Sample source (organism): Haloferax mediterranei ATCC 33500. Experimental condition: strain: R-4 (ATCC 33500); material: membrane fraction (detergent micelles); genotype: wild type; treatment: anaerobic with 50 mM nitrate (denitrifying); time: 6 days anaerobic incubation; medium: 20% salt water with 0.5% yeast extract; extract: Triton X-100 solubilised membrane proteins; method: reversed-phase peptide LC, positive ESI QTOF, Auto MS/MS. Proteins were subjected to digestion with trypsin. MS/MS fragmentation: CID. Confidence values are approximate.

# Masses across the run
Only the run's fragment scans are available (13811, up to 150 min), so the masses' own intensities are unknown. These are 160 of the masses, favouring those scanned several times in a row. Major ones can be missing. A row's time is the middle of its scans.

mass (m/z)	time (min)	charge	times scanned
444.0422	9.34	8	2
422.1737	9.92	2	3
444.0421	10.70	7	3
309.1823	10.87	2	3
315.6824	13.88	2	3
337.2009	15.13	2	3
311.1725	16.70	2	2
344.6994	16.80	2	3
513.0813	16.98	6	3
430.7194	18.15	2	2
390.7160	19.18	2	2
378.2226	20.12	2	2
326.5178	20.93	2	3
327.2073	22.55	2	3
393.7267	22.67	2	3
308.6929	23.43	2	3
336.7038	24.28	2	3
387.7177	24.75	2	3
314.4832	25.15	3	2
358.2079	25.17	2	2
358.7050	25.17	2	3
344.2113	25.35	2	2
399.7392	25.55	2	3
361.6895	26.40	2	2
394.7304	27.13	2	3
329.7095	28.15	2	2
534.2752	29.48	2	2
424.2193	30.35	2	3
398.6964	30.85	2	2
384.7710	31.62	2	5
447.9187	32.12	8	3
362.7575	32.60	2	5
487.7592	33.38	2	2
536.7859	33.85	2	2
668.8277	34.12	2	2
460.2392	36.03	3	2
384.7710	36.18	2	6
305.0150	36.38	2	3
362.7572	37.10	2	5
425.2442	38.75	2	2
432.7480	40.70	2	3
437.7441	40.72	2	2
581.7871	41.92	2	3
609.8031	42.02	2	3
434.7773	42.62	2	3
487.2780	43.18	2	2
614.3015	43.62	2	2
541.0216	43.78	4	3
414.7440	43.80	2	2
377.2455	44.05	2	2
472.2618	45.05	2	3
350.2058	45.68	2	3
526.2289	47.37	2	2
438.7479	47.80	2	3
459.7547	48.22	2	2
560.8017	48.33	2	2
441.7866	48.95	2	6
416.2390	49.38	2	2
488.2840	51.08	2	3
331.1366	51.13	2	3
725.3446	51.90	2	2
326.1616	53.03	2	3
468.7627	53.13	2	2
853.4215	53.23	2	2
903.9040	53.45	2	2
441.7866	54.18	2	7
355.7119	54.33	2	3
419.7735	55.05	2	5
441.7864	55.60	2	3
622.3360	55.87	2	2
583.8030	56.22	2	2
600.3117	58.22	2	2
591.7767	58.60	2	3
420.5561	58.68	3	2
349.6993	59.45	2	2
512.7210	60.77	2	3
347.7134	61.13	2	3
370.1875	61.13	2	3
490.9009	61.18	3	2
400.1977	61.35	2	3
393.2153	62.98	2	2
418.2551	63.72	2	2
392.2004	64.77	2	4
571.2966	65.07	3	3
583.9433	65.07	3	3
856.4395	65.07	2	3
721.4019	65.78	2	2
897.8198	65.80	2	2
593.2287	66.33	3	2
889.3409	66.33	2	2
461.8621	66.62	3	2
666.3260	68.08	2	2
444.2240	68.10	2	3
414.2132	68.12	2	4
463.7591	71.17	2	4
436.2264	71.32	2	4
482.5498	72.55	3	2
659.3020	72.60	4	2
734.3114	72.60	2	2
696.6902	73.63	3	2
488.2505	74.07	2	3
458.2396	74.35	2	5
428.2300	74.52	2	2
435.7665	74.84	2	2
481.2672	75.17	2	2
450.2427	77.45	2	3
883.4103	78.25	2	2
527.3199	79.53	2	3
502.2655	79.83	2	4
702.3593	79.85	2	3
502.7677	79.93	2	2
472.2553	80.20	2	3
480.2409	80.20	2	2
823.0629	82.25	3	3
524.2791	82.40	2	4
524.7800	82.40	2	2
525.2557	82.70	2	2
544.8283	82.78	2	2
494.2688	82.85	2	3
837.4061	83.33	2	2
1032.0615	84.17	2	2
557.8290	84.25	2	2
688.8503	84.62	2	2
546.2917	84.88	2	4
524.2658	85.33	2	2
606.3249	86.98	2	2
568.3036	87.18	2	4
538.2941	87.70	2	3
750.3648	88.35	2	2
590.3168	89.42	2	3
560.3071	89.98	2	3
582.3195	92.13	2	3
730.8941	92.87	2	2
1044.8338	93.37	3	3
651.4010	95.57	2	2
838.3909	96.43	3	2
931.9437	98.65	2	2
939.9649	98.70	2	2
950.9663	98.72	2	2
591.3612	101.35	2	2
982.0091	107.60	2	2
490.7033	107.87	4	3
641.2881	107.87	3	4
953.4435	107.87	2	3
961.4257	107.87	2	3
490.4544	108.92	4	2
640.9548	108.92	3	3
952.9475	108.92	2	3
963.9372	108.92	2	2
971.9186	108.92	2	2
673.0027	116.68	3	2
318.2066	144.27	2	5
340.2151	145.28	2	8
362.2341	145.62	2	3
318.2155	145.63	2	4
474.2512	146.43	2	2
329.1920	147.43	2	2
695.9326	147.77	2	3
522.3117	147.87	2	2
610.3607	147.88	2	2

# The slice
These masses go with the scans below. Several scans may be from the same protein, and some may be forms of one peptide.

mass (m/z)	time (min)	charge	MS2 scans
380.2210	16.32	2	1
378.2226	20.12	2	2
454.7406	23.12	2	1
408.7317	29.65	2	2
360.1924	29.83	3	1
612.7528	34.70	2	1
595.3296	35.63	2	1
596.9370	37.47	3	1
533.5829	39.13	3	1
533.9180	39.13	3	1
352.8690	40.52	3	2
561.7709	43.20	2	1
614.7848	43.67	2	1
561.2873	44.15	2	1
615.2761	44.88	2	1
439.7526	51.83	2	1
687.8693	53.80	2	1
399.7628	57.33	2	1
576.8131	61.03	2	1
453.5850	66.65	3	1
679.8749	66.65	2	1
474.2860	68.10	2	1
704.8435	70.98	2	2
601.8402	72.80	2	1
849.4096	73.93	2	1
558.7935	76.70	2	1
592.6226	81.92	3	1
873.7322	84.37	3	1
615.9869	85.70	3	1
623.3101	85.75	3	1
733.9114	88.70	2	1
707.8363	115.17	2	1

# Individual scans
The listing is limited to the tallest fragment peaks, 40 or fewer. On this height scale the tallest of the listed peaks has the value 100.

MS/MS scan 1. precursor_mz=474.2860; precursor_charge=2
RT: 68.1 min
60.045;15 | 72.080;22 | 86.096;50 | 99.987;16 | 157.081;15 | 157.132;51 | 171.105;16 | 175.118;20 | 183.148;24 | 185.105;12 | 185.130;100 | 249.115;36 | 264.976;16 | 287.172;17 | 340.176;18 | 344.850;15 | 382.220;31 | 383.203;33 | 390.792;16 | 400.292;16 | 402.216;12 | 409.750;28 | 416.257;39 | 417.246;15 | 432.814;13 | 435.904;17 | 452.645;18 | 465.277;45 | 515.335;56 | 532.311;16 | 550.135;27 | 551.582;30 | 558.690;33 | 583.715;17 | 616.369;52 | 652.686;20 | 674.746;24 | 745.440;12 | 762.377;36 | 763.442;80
Matched peaks: 72.08 immonium V; 86.10 immonium L/I; 157.13 a2; 175.12 y1; 185.13 b2; 382.22 y7^2; 416.26 y4; 465.28 prec-H2O^2; 515.34 y5; 532.31 b5; 616.37 y6; 745.44 y7-H2O; 763.44 y7
First choice: ALFTVGLAR
Match confidence: firm, 99%

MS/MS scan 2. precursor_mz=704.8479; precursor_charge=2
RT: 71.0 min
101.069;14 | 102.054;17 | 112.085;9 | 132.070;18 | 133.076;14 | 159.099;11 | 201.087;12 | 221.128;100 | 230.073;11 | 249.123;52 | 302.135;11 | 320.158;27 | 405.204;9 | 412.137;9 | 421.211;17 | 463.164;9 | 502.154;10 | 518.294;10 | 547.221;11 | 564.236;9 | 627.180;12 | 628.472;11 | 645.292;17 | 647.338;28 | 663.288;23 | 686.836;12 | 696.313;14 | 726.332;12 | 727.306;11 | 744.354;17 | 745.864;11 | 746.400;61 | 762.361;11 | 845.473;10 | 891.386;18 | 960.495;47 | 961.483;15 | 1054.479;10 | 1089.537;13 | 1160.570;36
Matched peaks: 102.05 immonium E; 112.09 immonium R-NH3; 201.09 int. AE; 221.13 a2; 249.12 b2; 320.16 b3; 405.20 y3; 518.29 y4; 564.24 b5; 645.29 b6-H2O; 647.34 y5; 663.29 b6; 744.35 b7-H2O; 746.40 y6; 762.36 b7; 845.47 y7; 960.50 y8; 1089.54 y9; 1160.57 y10
First choice: TFAEDVVELETR
Match confidence: firm, 99%

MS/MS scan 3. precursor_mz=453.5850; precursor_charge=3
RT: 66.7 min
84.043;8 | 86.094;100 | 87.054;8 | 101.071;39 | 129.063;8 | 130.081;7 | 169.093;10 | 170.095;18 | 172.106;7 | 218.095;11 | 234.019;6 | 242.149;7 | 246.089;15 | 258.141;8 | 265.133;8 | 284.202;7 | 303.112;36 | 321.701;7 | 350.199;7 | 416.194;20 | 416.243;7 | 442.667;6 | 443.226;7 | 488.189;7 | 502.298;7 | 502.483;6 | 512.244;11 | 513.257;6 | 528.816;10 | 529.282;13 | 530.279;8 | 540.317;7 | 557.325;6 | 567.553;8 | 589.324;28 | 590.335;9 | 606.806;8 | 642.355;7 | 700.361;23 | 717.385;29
Matched peaks: 84.04 immonium Q-NH3; 86.09 immonium L/I; 87.05 a1; 101.07 immonium Q; 218.10 a2; 242.15 int. LQ; 246.09 b2; 258.14 y2-NH3; 303.11 b3; 350.20 y6-H2O^2; 416.19 b4; 502.30 y4; 512.24 b5-NH3; 528.82 y9^2; 529.28 b5; 557.33 y10^2; 589.32 y5; 642.36 b6; 700.36 y6-NH3; 717.39 y6
First choice: NMGLLLQSNLQK
Match confidence: firm, 99%

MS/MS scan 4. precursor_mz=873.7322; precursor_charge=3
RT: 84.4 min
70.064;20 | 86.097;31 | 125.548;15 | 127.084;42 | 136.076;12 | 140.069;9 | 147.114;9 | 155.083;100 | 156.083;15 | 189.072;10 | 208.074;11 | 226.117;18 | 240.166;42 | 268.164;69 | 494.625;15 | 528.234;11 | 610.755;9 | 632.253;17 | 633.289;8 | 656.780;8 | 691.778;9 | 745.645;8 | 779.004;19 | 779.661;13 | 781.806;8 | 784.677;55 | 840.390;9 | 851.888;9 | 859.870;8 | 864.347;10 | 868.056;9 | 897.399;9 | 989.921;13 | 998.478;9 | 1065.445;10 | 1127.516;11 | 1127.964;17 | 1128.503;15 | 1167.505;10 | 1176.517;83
Matched peaks: 70.06 immonium P; 86.10 immonium L/I; 136.08 immonium Y; 147.11 y1; 155.08 b2; 240.17 a3; 268.16 b3; 868.06 prec-NH3^3; 989.92 y16-NH3^2; 998.48 y8; 1127.52 y9; 1167.51 y20-H2O^2; 1176.52 y20^2
First choice: GPLPGAMWSHTEDLETYETDLEK
Match confidence: tentative, 60%

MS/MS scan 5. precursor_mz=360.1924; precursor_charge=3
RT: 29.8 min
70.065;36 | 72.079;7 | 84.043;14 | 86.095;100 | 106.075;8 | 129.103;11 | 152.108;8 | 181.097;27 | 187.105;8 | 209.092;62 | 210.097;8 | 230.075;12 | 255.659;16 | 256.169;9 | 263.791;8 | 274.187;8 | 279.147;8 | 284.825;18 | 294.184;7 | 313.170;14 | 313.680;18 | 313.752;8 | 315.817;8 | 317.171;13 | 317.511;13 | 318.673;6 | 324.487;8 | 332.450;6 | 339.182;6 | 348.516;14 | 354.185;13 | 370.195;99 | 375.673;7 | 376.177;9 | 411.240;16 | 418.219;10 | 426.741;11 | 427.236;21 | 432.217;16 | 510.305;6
Matched peaks: 70.07 immonium P; 72.08 immonium V; 84.04 immonium E-H2O; 86.10 immonium L/I; 209.09 b2-H2O; 210.10 b2-H2O M+1; 230.08 int. ND; 255.66 y4^2; 274.19 y2; 284.83 y7^3; 313.17 y5^2; 354.19 prec-H2O^3; 370.20 y6^2; 411.24 y3; 418.22 y7-NH3^2; 426.74 y7^2; 510.31 y4
First choice: EPLNDVHVR
Match confidence: firm, 99%

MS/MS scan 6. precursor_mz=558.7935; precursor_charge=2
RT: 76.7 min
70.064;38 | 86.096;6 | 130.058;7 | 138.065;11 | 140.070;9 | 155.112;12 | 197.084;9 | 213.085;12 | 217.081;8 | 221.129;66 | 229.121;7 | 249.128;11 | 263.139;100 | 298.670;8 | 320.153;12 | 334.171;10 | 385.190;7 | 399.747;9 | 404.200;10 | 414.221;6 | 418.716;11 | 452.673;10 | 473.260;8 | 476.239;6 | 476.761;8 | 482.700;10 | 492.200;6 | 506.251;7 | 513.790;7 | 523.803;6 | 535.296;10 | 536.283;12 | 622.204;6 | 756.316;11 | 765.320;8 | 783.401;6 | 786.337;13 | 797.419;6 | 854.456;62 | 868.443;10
Matched peaks: no ion series assigned
First choice: no confident match

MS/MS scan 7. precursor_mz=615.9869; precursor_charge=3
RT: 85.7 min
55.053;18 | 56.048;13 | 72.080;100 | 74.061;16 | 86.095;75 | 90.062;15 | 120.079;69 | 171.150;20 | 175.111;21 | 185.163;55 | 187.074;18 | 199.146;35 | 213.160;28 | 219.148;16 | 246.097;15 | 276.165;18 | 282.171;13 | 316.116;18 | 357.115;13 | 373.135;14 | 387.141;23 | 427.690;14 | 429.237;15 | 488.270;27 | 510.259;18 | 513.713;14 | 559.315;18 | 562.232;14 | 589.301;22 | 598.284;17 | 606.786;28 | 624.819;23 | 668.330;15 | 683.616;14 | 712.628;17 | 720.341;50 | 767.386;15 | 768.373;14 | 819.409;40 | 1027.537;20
Matched peaks: 72.08 immonium V; 86.10 immonium L/I; 120.08 immonium F; 185.16 a2; 213.16 b2; 276.17 y2; 510.26 b5-H2O; 589.30 y5; 720.34 y6; 767.39 b8; 819.41 y7; 1027.54 b10
First choice: VIADEAPALFVMNQATR
Match confidence: good, 90%

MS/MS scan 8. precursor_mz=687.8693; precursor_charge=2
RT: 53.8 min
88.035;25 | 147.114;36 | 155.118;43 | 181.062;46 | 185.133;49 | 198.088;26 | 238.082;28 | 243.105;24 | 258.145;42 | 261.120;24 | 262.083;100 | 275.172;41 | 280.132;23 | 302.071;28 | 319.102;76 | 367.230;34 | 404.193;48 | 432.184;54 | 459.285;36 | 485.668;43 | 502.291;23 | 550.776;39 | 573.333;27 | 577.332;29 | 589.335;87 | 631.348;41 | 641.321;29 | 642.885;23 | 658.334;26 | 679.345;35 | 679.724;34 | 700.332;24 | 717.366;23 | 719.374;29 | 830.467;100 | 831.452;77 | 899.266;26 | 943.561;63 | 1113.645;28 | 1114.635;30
Compared with scan 3, the neutral mass is about 15.99 Da heavier. Recurring here: that scan's y4 and y5. Moved by the same mass: scan 3's b2 to 262.08, b3 to 319.10, b4 to 432.18.
Matched peaks: 147.11 y1; 198.09 b2-CH4SO; 258.15 y2-NH3; 262.08 b2; 275.17 y2; 319.10 b3; 404.19 a4; 432.18 b4; 502.29 y4; 589.34 y5; 641.32 b6-NH3; 679.35 prec-NH3^2; 830.47 y7; 943.56 y8; 1113.65 y10
First choice: NM[Oxidation]GLLLQSNLQK
Match confidence: firm, 99%

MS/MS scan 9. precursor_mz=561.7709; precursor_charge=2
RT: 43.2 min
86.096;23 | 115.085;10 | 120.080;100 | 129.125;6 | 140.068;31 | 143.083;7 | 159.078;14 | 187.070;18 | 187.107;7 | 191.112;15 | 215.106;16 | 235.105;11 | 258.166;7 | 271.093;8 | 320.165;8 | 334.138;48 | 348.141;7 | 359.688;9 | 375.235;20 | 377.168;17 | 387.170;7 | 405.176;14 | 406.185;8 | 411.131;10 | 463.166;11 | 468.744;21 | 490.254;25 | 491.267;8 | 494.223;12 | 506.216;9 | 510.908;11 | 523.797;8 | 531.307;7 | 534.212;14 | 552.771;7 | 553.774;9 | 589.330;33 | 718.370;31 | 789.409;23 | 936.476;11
Matched peaks: 120.08 immonium F; 159.08 a2; 187.07 b2; 334.14 b3; 359.69 y6^2; 375.24 y3; 387.17 b4-H2O; 405.18 b4; 468.74 y8^2; 490.25 y4; 534.21 b5; 552.77 prec-H2O^2; 589.33 y5; 718.37 y6; 789.41 y7; 936.48 y8
First choice: ADFAEVDTVR
Match confidence: firm, 99%

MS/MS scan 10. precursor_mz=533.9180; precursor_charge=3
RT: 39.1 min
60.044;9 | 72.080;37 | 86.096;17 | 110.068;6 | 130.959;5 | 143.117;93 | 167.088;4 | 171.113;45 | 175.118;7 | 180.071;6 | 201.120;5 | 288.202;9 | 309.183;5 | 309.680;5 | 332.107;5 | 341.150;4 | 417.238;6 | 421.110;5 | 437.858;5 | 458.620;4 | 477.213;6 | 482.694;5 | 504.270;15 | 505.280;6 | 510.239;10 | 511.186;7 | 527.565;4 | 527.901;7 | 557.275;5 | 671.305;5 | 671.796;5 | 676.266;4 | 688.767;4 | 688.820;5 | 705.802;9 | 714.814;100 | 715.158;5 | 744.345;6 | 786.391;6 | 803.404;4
Matched peaks: 60.04 immonium S; 72.08 immonium V; 86.10 immonium L/I; 143.12 a2; 171.11 b2; 175.12 y1; 288.20 y2; 309.18 y5^2; 341.15 b7^2; 417.24 y3; 482.69 b10-H2O^2; 504.27 y4; 527.90 prec-NH3^3; 671.31 y12^2; 705.80 y13-H2O^2; 714.81 y13^2; 786.39 y7-NH3
First choice: AVSNDGHDDALSELR with an M+1 precursor
Match confidence: firm, 99%

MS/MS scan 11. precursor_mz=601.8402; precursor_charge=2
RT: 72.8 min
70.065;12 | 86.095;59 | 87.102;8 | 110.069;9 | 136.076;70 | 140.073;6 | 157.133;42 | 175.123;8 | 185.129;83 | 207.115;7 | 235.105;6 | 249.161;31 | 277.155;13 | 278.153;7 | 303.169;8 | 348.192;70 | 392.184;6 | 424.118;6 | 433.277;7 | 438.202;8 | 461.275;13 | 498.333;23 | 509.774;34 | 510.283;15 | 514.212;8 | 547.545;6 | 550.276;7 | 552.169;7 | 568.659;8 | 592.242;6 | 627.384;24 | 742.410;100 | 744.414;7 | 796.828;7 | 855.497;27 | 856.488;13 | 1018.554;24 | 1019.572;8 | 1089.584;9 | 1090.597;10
Matched peaks: 70.07 immonium P; 86.10 immonium L/I; 136.08 immonium Y; 157.13 a2; 185.13 b2; 235.11 int. AY; 249.16 int. YI-CO; 277.16 int. YI; 348.19 b3; 392.18 int. YID; 433.28 a4; 461.28 b4; 498.33 y4; 509.77 y8^2; 627.38 y5; 742.41 y6; 855.50 y7; 1018.55 y8; 1089.58 y9
First choice: LAYIDEPLLR
Match confidence: firm, 99%

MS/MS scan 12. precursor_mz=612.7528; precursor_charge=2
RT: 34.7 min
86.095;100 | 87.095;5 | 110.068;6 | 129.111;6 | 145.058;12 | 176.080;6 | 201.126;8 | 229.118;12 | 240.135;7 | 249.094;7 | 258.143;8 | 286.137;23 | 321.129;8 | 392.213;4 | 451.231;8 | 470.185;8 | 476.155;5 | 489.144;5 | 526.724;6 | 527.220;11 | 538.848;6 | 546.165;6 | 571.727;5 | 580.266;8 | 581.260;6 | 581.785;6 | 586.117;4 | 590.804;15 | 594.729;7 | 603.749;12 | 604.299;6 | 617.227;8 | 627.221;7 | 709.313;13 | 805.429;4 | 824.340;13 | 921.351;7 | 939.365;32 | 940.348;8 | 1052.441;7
Matched peaks: 86.10 immonium L/I; 129.11 immonium R; 145.06 a2; 229.12 int. DI; 258.14 a3; 286.14 b3; 451.23 y3; 470.19 y7^2; 489.14 int. DDEE; 526.72 y8^2; 580.27 y4; 603.75 prec-H2O^2; 627.22 b6-H2O; 709.31 y5; 824.34 y6; 921.35 b8; 939.37 y7; 1052.44 y8
First choice: GDIDDEEFER
Match confidence: firm, 99%

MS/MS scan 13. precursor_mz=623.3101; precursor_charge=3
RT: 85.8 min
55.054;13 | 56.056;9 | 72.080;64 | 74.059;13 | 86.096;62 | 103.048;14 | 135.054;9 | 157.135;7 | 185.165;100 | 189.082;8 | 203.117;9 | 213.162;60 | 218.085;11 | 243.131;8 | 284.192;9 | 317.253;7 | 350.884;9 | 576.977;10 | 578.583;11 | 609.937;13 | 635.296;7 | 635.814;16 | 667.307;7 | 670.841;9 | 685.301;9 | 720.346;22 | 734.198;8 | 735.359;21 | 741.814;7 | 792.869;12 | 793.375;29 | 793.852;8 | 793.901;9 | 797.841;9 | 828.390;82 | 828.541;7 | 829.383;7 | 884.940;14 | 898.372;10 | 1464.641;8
Matched peaks: no ion series assigned
First choice: no reliable match

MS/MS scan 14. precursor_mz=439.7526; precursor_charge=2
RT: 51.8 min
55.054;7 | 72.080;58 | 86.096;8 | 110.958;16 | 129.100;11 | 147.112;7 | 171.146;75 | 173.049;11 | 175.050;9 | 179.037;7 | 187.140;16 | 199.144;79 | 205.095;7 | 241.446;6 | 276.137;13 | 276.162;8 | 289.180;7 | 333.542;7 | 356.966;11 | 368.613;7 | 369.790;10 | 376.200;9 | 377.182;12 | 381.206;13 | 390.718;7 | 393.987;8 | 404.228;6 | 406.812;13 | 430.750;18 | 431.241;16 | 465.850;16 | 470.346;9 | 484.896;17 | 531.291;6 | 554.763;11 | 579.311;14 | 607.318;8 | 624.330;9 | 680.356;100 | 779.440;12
Matched peaks: 72.08 immonium V; 86.10 immonium L/I; 129.10 y1-H2O; 147.11 y1; 171.15 a2; 199.14 b2; 205.10 int. GF; 381.21 y7-H2O^2; 430.75 prec-H2O^2; 431.24 prec-NH3^2; 579.31 y5; 680.36 y6
First choice: VVTLDGFK
Match confidence: firm, 98%

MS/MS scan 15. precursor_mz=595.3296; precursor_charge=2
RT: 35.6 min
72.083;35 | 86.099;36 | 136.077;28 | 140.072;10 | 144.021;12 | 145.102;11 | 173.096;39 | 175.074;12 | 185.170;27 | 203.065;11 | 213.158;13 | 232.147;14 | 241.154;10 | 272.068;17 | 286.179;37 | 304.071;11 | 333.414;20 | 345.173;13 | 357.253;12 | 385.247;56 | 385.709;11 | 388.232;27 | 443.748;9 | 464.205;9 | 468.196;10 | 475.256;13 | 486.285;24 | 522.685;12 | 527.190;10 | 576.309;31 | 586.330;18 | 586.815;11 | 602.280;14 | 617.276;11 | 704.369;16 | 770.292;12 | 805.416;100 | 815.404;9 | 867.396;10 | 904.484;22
Matched peaks: 72.08 immonium V; 213.16 int. LV; 286.18 b3; 385.25 b4; 388.23 y4; 443.75 y10-H2O^2; 475.26 y5; 486.29 b5; 576.31 y6; 586.33 prec-H2O^2; 586.82 prec-NH3^2; 704.37 y8; 805.42 y9; 904.48 y10
First choice: TALVTGATSGVGR
Match confidence: firm, 99%

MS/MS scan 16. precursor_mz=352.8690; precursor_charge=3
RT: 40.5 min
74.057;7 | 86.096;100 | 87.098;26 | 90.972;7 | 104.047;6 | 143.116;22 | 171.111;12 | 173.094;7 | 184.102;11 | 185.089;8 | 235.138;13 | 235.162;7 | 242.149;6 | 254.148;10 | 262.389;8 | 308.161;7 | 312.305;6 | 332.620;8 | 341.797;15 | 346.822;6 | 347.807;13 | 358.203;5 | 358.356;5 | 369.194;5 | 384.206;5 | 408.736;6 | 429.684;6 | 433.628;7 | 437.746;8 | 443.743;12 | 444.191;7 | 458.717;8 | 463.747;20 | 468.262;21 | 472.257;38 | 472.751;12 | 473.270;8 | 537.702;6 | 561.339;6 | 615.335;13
Matched peaks: 86.10 immonium L/I; 143.12 a2; 171.11 b2; 242.15 b3; 369.19 y3; 443.74 y8^2; 463.75 y9-NH3^2; 468.26 y4; 472.26 y9^2; 615.34 y5
First choice: LGATVFVHGR
Match confidence: firm, 99%

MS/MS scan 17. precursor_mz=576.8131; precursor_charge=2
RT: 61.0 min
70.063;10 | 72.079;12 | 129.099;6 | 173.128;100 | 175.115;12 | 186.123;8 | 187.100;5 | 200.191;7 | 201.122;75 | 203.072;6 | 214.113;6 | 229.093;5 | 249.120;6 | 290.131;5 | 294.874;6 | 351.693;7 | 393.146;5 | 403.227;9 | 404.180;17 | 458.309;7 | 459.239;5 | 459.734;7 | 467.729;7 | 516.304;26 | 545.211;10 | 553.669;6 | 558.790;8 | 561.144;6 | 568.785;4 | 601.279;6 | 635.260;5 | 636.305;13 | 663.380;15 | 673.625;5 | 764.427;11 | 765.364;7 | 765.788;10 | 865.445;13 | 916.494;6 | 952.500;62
Matched peaks: 72.08 immonium V; 173.13 a2; 175.12 y1; 201.12 b2; 249.12 int. TF; 290.13 int. STT; 403.23 y3; 516.30 y4; 663.38 y5; 764.43 y6; 952.50 y8
First choice: TVSTTFLIDR
Match confidence: firm, 99%

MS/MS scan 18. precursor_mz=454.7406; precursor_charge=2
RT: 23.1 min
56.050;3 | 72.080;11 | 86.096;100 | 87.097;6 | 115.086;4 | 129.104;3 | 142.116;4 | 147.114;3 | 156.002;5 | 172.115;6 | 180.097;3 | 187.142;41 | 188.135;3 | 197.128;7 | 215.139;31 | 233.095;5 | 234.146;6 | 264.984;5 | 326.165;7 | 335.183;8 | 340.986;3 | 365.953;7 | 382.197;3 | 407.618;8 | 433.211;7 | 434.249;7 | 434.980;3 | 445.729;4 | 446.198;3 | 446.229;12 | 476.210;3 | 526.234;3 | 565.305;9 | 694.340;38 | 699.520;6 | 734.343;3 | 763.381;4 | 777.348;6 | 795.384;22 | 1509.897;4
Matched peaks: 72.08 immonium V; 86.10 immonium L/I; 147.11 y1; 187.14 a2; 197.13 b2-H2O; 215.14 b2; 234.15 y2; 326.17 b3-H2O; 445.73 prec-H2O^2; 446.23 prec-NH3^2; 565.31 y5; 694.34 y6; 795.38 y7
First choice: ITEMVTSK
Match confidence: firm, 98%

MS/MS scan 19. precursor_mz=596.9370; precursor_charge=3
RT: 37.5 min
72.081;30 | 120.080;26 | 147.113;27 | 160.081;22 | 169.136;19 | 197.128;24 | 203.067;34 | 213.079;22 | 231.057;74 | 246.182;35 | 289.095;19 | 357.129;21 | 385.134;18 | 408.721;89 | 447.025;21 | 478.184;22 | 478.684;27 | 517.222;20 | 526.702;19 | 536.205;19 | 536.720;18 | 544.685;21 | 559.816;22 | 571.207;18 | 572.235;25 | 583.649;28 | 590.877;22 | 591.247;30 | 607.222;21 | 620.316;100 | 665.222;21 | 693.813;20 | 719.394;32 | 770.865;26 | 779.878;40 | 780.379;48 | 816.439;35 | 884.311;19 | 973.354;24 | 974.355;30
Matched peaks: 72.08 immonium V; 120.08 immonium F; 147.11 y1; 197.13 int. PV; 203.07 a2; 231.06 b2; 246.18 y2; 385.13 b4-H2O; 408.72 y8^2; 478.18 b9-H2O^2; 478.68 b9-H2O^2 M+1; 526.70 b10-H2O^2; 620.32 y6; 719.39 y7; 770.87 y15-H2O^2; 779.88 y15^2; 780.38 y15^2 M+1; 816.44 y8; 973.35 b9
First choice: DDATFHNGDPVTASDVK
Match confidence: good, 90%

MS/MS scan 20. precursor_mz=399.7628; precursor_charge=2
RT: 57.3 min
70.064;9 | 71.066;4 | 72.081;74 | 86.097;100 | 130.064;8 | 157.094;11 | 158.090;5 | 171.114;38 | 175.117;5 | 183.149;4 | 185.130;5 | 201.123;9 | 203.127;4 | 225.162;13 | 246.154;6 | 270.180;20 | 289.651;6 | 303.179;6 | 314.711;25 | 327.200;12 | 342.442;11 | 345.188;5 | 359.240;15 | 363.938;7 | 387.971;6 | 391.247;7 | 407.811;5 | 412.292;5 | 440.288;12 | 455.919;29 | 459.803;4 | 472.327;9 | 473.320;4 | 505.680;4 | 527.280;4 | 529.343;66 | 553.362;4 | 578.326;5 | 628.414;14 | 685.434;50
Matched peaks: 72.08 immonium V; 86.10 immonium L/I; 158.09 y1-NH3; 171.11 b2; 175.12 y1; 185.13 int. LA; 246.15 y2; 270.18 b3; 314.71 y6^2; 327.20 b4; 359.24 y3; 391.25 prec-NH3^2; 412.29 a5; 440.29 b5; 472.33 y4; 529.34 y5; 553.36 b6; 628.41 y6; 685.43 y7
First choice: LGVGLLAR
Match confidence: firm, 99%

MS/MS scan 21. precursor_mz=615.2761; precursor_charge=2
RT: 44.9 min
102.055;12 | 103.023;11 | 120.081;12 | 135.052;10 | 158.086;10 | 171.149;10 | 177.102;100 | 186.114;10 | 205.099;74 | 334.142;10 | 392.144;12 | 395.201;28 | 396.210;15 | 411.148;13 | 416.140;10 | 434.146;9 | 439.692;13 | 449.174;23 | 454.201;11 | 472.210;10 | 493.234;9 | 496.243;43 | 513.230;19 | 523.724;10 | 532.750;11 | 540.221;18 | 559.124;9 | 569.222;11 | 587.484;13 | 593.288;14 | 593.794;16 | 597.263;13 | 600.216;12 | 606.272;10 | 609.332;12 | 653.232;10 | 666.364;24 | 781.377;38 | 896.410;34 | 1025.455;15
Matched peaks: 102.06 immonium E; 120.08 immonium F; 177.10 a2; 205.10 b2; 334.14 b3; 392.14 int. FED; 395.20 y3; 449.17 b4; 496.24 y4; 513.23 y9^2; 606.27 prec-H2O^2; 609.33 y5; 666.36 y6; 781.38 y7; 896.41 y8; 1025.46 y9
First choice: GFEDN[Deamidated]GITGYR
Match confidence: firm, 99%

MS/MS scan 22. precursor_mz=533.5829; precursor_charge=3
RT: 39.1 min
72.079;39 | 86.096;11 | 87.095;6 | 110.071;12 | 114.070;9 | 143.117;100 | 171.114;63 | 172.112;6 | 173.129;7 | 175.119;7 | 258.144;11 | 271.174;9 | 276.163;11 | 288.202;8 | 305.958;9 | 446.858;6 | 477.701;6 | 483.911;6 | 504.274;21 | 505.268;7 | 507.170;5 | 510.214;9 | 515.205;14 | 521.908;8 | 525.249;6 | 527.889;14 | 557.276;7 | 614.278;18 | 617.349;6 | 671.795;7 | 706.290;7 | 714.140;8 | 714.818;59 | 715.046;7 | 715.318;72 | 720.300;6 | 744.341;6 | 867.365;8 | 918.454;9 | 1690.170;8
Matched peaks: 72.08 immonium V; 86.10 immonium L/I; 110.07 immonium H; 143.12 a2; 171.11 b2; 175.12 y1; 258.14 b3; 271.17 y2-NH3; 288.20 y2; 504.27 y4; 614.28 y11^2; 714.82 y13^2; 715.32 y13^2 M+1; 918.45 y8
First choice: AVSNDGHDDALSELR
Match confidence: firm, 99%

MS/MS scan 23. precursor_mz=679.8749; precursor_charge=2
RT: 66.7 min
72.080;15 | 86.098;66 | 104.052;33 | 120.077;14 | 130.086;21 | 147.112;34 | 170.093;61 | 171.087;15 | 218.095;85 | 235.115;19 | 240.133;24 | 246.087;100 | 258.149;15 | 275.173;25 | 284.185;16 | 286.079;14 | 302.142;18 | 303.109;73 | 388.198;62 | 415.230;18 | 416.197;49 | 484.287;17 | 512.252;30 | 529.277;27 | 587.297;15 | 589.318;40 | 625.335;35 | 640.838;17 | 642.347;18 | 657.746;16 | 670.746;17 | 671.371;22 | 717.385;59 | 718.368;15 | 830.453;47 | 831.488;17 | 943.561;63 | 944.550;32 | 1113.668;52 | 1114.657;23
The same neutral mass as scan 3, at another charge and at about the same time. The peaks in common include scan 3's b2, b3, b4, b5 and y6.
Matched peaks: 86.10 immonium L/I; 104.05 immonium M; 130.09 y1-NH3; 147.11 y1; 218.10 a2; 246.09 b2; 258.15 y2-NH3; 275.17 y2; 303.11 b3; 388.20 a4; 416.20 b4; 484.29 y4-H2O; 512.25 b5-NH3; 529.28 b5; 625.34 b6-NH3; 671.37 prec-NH3^2; 717.39 y6; 943.56 y8; 1113.67 y10
First choice: NMGLLLQSNLQK
Match confidence: firm, 99%

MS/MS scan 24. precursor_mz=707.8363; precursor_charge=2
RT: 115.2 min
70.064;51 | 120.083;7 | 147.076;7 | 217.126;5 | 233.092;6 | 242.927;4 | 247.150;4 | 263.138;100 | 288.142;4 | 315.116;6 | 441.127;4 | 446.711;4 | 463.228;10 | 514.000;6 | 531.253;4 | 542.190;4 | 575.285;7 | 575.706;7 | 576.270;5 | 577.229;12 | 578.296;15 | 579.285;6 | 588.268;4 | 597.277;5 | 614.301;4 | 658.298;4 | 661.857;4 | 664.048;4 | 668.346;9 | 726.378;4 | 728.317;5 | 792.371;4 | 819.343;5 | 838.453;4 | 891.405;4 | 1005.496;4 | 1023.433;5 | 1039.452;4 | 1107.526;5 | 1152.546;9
Matched peaks: 70.06 immonium P; 120.08 immonium F; 233.09 b2; 263.14 y2; 577.23 b5; 578.30 y5; 838.45 y7; 891.41 b8-NH3; 1152.55 b10
First choice: MTTNEIFAPFPF
Match confidence: tentative, 40%

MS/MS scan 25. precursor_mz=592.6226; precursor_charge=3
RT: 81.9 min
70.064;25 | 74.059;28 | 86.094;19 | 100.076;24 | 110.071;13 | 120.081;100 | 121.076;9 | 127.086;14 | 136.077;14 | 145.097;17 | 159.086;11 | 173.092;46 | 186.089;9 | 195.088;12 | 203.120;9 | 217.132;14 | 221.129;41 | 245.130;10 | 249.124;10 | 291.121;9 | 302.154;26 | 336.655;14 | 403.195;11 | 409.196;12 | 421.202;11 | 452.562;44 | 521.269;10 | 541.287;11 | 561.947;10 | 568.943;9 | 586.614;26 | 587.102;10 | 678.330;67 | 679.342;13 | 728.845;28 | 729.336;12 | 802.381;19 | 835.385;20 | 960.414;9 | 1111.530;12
Matched peaks: 70.06 immonium P; 74.06 immonium T; 86.09 immonium L/I; 110.07 immonium H; 120.08 immonium F; 136.08 immonium Y; 145.10 a2; 173.09 b2; 217.13 int. PF-CO; 221.13 int. TF-CO; 245.13 int. PF; 249.12 int. TF; 302.15 b3-H2O; 403.20 b4-H2O; 409.20 y6-H2O^2; 421.20 b4; 541.29 y4; 568.94 y13^3; 586.61 prec-H2O^3; 678.33 y10^2; 728.85 y11^2; 802.38 y12^2; 835.39 y6; 1111.53 y8
First choice: ATFTPFYIYMHTQR
Match confidence: good, 90%

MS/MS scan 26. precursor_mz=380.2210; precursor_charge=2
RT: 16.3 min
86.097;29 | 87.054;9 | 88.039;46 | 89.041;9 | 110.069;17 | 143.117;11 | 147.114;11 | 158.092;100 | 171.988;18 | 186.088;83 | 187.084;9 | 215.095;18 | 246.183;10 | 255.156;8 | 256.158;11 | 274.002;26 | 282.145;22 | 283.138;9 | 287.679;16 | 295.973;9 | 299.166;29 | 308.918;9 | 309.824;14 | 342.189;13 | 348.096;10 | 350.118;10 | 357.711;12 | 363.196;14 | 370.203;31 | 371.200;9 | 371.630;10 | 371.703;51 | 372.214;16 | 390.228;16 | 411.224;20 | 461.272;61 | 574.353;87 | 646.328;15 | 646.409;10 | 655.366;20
Matched peaks: 86.10 immonium L/I; 87.05 a1; 147.11 y1; 158.09 a2; 186.09 b2; 246.18 y2; 282.15 b3-NH3; 287.68 y6^2; 299.17 b3; 370.20 b4; 371.70 prec-NH3^2; 390.23 y4; 461.27 y5; 574.35 y6
First choice: NALAGSVK
Match confidence: good, 95%

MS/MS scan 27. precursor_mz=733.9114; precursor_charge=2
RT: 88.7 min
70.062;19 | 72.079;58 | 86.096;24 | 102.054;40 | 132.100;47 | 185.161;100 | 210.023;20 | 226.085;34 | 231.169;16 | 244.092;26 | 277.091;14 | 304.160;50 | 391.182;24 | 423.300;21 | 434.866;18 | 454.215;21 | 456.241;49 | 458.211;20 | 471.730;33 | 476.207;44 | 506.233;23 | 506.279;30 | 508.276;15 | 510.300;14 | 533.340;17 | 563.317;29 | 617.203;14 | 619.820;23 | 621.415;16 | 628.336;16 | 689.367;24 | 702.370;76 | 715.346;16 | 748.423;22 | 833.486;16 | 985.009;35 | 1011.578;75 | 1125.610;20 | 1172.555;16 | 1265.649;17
Matched peaks: 70.06 immonium P; 72.08 immonium V; 86.10 immonium L/I; 102.05 immonium E; 185.16 a2; 244.09 int. EN; 304.16 y2; 456.24 b4; 476.21 y4; 563.32 y10^2; 702.37 y6; 748.42 b7-NH3; 1011.58 y9; 1125.61 y10
First choice: LVENPLVLIGDER
Match confidence: good, 90%

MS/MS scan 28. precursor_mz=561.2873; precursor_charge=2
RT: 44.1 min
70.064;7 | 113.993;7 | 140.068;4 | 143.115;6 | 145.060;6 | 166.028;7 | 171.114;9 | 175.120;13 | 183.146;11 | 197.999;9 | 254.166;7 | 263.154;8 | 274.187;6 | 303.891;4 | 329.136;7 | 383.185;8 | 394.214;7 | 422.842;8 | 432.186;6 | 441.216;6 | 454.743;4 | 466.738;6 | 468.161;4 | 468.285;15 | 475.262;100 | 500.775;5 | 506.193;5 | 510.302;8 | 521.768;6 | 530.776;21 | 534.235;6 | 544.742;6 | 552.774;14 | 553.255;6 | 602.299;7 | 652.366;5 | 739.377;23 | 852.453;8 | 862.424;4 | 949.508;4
Matched peaks: 70.06 immonium P; 145.06 a1; 175.12 y1; 274.19 y2; 383.19 b3; 394.21 y3-NH3; 466.74 y8-NH3^2; 475.26 y8^2; 510.30 y4; 552.77 prec-NH3^2; 739.38 y6; 852.45 y7; 949.51 y8
First choice: [Carbamyl]-EPLNDVHVR
Match confidence: good, 90%

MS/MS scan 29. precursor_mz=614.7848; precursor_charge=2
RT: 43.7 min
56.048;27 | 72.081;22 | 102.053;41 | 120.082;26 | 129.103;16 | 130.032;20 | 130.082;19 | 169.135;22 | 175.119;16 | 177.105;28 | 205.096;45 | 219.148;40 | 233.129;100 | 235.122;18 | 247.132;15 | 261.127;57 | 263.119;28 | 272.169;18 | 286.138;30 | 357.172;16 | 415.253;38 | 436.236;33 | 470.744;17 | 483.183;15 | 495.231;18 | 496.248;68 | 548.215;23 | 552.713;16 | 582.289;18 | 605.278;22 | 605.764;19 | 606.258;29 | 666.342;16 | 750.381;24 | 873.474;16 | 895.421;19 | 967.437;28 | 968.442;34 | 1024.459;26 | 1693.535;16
Against scan 21, the neutral mass is about 0.98 Da lighter. Shared peaks include scan 21's b2 and y4. Moved by the same mass: that scan's y8 to 895.42, y9 to 1024.46.
Matched peaks: 102.05 immonium E; 120.08 immonium F; 175.12 y1; 205.10 b2; 496.25 y4; 895.42 y8; 1024.46 y9
First choice: GFEDNGITGYR
Match confidence: good, 90%

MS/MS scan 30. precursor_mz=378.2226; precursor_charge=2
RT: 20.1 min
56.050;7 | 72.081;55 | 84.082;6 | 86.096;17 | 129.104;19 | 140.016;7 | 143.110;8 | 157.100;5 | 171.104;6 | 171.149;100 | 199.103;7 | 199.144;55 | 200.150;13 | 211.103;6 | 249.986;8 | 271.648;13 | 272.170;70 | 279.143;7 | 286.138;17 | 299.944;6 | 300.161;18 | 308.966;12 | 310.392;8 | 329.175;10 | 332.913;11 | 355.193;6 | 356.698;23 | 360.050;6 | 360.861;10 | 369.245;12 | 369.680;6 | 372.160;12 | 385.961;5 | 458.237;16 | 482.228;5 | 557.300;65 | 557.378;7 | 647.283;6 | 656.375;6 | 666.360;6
Matched peaks: 72.08 immonium V; 171.15 a2; 199.14 b2; 272.17 y2; 286.14 int. VAD; 369.25 b4; 458.24 y4; 557.30 y5; 656.38 y6
First choice: VVVADPR
Match confidence: good, 95%

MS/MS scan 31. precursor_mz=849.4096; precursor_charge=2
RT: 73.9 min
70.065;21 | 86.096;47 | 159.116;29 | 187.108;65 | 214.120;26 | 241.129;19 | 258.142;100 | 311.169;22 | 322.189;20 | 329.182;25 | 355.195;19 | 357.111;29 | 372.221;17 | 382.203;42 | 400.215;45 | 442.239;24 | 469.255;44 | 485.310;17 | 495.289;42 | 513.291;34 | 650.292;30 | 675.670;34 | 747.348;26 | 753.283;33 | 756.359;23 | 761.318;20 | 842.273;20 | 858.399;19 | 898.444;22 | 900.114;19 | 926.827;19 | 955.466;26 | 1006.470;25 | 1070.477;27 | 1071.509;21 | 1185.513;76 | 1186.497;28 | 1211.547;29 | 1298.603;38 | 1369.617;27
Matched peaks: 86.10 immonium L/I; 187.11 b2; 214.12 int. AAA; 258.14 b3; 311.17 b4-H2O; 322.19 y2; 329.18 b4; 372.22 a5; 382.20 b5-H2O; 400.22 b5; 469.26 y3; 495.29 b6-H2O; 747.35 y15-H2O^2; 756.36 y15^2; 898.44 y8; 955.47 y9; 1070.48 y10; 1185.51 y11; 1211.55 b14-H2O; 1298.60 y12; 1369.62 y13
First choice: SVAAAIDDGGGESVFFR
Match confidence: firm, 99%

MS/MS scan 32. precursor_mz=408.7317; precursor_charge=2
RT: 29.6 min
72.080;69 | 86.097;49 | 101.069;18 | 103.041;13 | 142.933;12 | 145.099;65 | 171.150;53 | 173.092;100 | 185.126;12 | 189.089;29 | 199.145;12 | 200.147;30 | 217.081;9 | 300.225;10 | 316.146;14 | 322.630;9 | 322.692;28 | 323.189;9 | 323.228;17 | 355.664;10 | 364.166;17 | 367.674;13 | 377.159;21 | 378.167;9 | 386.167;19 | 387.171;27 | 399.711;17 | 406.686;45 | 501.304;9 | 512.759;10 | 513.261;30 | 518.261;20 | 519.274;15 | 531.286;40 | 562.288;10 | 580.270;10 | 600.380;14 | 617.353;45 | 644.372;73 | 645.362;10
Matched peaks: no ion series assigned
First choice: no peptide assigned

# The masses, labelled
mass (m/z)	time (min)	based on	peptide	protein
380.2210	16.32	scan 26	NALAGSVK	ABC transporter substrate-binding protein (A0A059TYS0)
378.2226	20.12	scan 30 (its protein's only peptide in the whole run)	VVVADPR	Uncharacterized protein (I3RBH6) (rests on one peptide)
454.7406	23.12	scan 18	ITEMVTSK	ABC transporter substrate-binding protein (A0A059TYS0)
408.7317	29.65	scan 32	unlabelled	-
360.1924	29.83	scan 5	EPLNDVHVR	ABC transporter substrate-binding protein (A0A059TYS0)
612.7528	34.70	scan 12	GDIDDEEFER	SHOCT domain-containing protein (I3R5U5)
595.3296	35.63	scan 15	TALVTGATSGVGR	Oxidoreductase (M0J4G9)
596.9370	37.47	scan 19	DDATFHNGDPVTASDVK	ABC transporter substrate-binding protein (A0A059TYS0)
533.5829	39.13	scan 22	AVSNDGHDDALSELR	SHOCT domain-containing protein (I3R5U5)
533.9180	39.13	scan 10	AVSNDGHDDALSELR with an M+1 precursor	SHOCT domain-containing protein (I3R5U5)
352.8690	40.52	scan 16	LGATVFVHGR	Oxidoreductase (M0J4G9)
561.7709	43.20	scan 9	ADFAEVDTVR	Oxidoreductase (M0J4G9)
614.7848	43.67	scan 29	GFEDNGITGYR	ABC transporter substrate-binding protein (A0A059TYS0)
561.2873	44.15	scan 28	[Carbamyl]-EPLNDVHVR	ABC transporter substrate-binding protein (A0A059TYS0)
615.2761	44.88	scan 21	GFEDN[Deamidated]GITGYR	ABC transporter substrate-binding protein (A0A059TYS0)
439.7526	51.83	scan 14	VVTLDGFK	pmm
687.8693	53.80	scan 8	NM[Oxidation]GLLLQSNLQK	ABC transporter substrate-binding protein (A0A059TYS0)
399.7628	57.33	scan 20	LGVGLLAR	Oxidoreductase (M0J4G9)
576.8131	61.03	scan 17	TVSTTFLIDR	pmm
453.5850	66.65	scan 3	NMGLLLQSNLQK	ABC transporter substrate-binding protein (A0A059TYS0)
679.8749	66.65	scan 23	NMGLLLQSNLQK	ABC transporter substrate-binding protein (A0A059TYS0)
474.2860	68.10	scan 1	ALFTVGLAR	Oxidoreductase (M0J4G9)
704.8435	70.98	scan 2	TFAEDVVELETR	wcaA
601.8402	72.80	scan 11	LAYIDEPLLR	wcaA
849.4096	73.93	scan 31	SVAAAIDDGGGESVFFR	Oxidoreductase (M0J4G9)
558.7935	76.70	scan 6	unlabelled	-
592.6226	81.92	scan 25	ATFTPFYIYMHTQR	ABC transporter substrate-binding protein (A0A059TYS0)
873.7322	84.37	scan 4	GPLPGAMWSHTEDLETYETDLEK (uncertain)	ABC transporter substrate-binding protein (A0A059TYS0), if the peptide is right
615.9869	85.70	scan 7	VIADEAPALFVMNQATR	ABC transporter substrate-binding protein (A0A059TYS0)
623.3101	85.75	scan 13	unlabelled	-
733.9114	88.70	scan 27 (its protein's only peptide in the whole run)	LVENPLVLIGDER	Dehydrogenase (I3R1W1) (rests on one peptide)
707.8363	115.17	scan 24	MTTNEIFAPFPF (only a guess)	ABC transporter substrate-binding protein (A0A059TYS0), if the peptide is right

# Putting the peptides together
- Scans 1, 9, 15, 16, 20 and 31: 6 peptides of Oxidoreductase (C439_04575, M0J4G9). These scans cover residues 48-60, 69-78, 85-111, 210-218 and 248-255 of its 327 residues.
- Scans 2 and 11: 2 peptides of Glycosyl transferase (wcaA, I3RAL0). These scans cover residues 205-214 and 236-247 of its 304 residues.
- Scans 3, 5, 7, 8, 18, 19, 21, 23, 25, 26, 28 and 29: 8 peptides of ABC transporter substrate-binding protein (BM92_18060, A0A059TYS0). These scans cover residues 132-148, 316-338, 416-427, 442-449 and 520-555 of its 564 residues. Scans 4 and 24 may belong here too.
- Scans 10, 12 and 22: 2 peptides of SHOCT domain-containing protein (HFX_1908, I3R5U5). These scans cover residues 88-102 and 108-117 of its 125 residues.
- Scans 14 and 17: 2 peptides of Phosphoglucomutase (pmm, I3R131). These scans cover residues 278-287 and 403-410 of its 457 residues.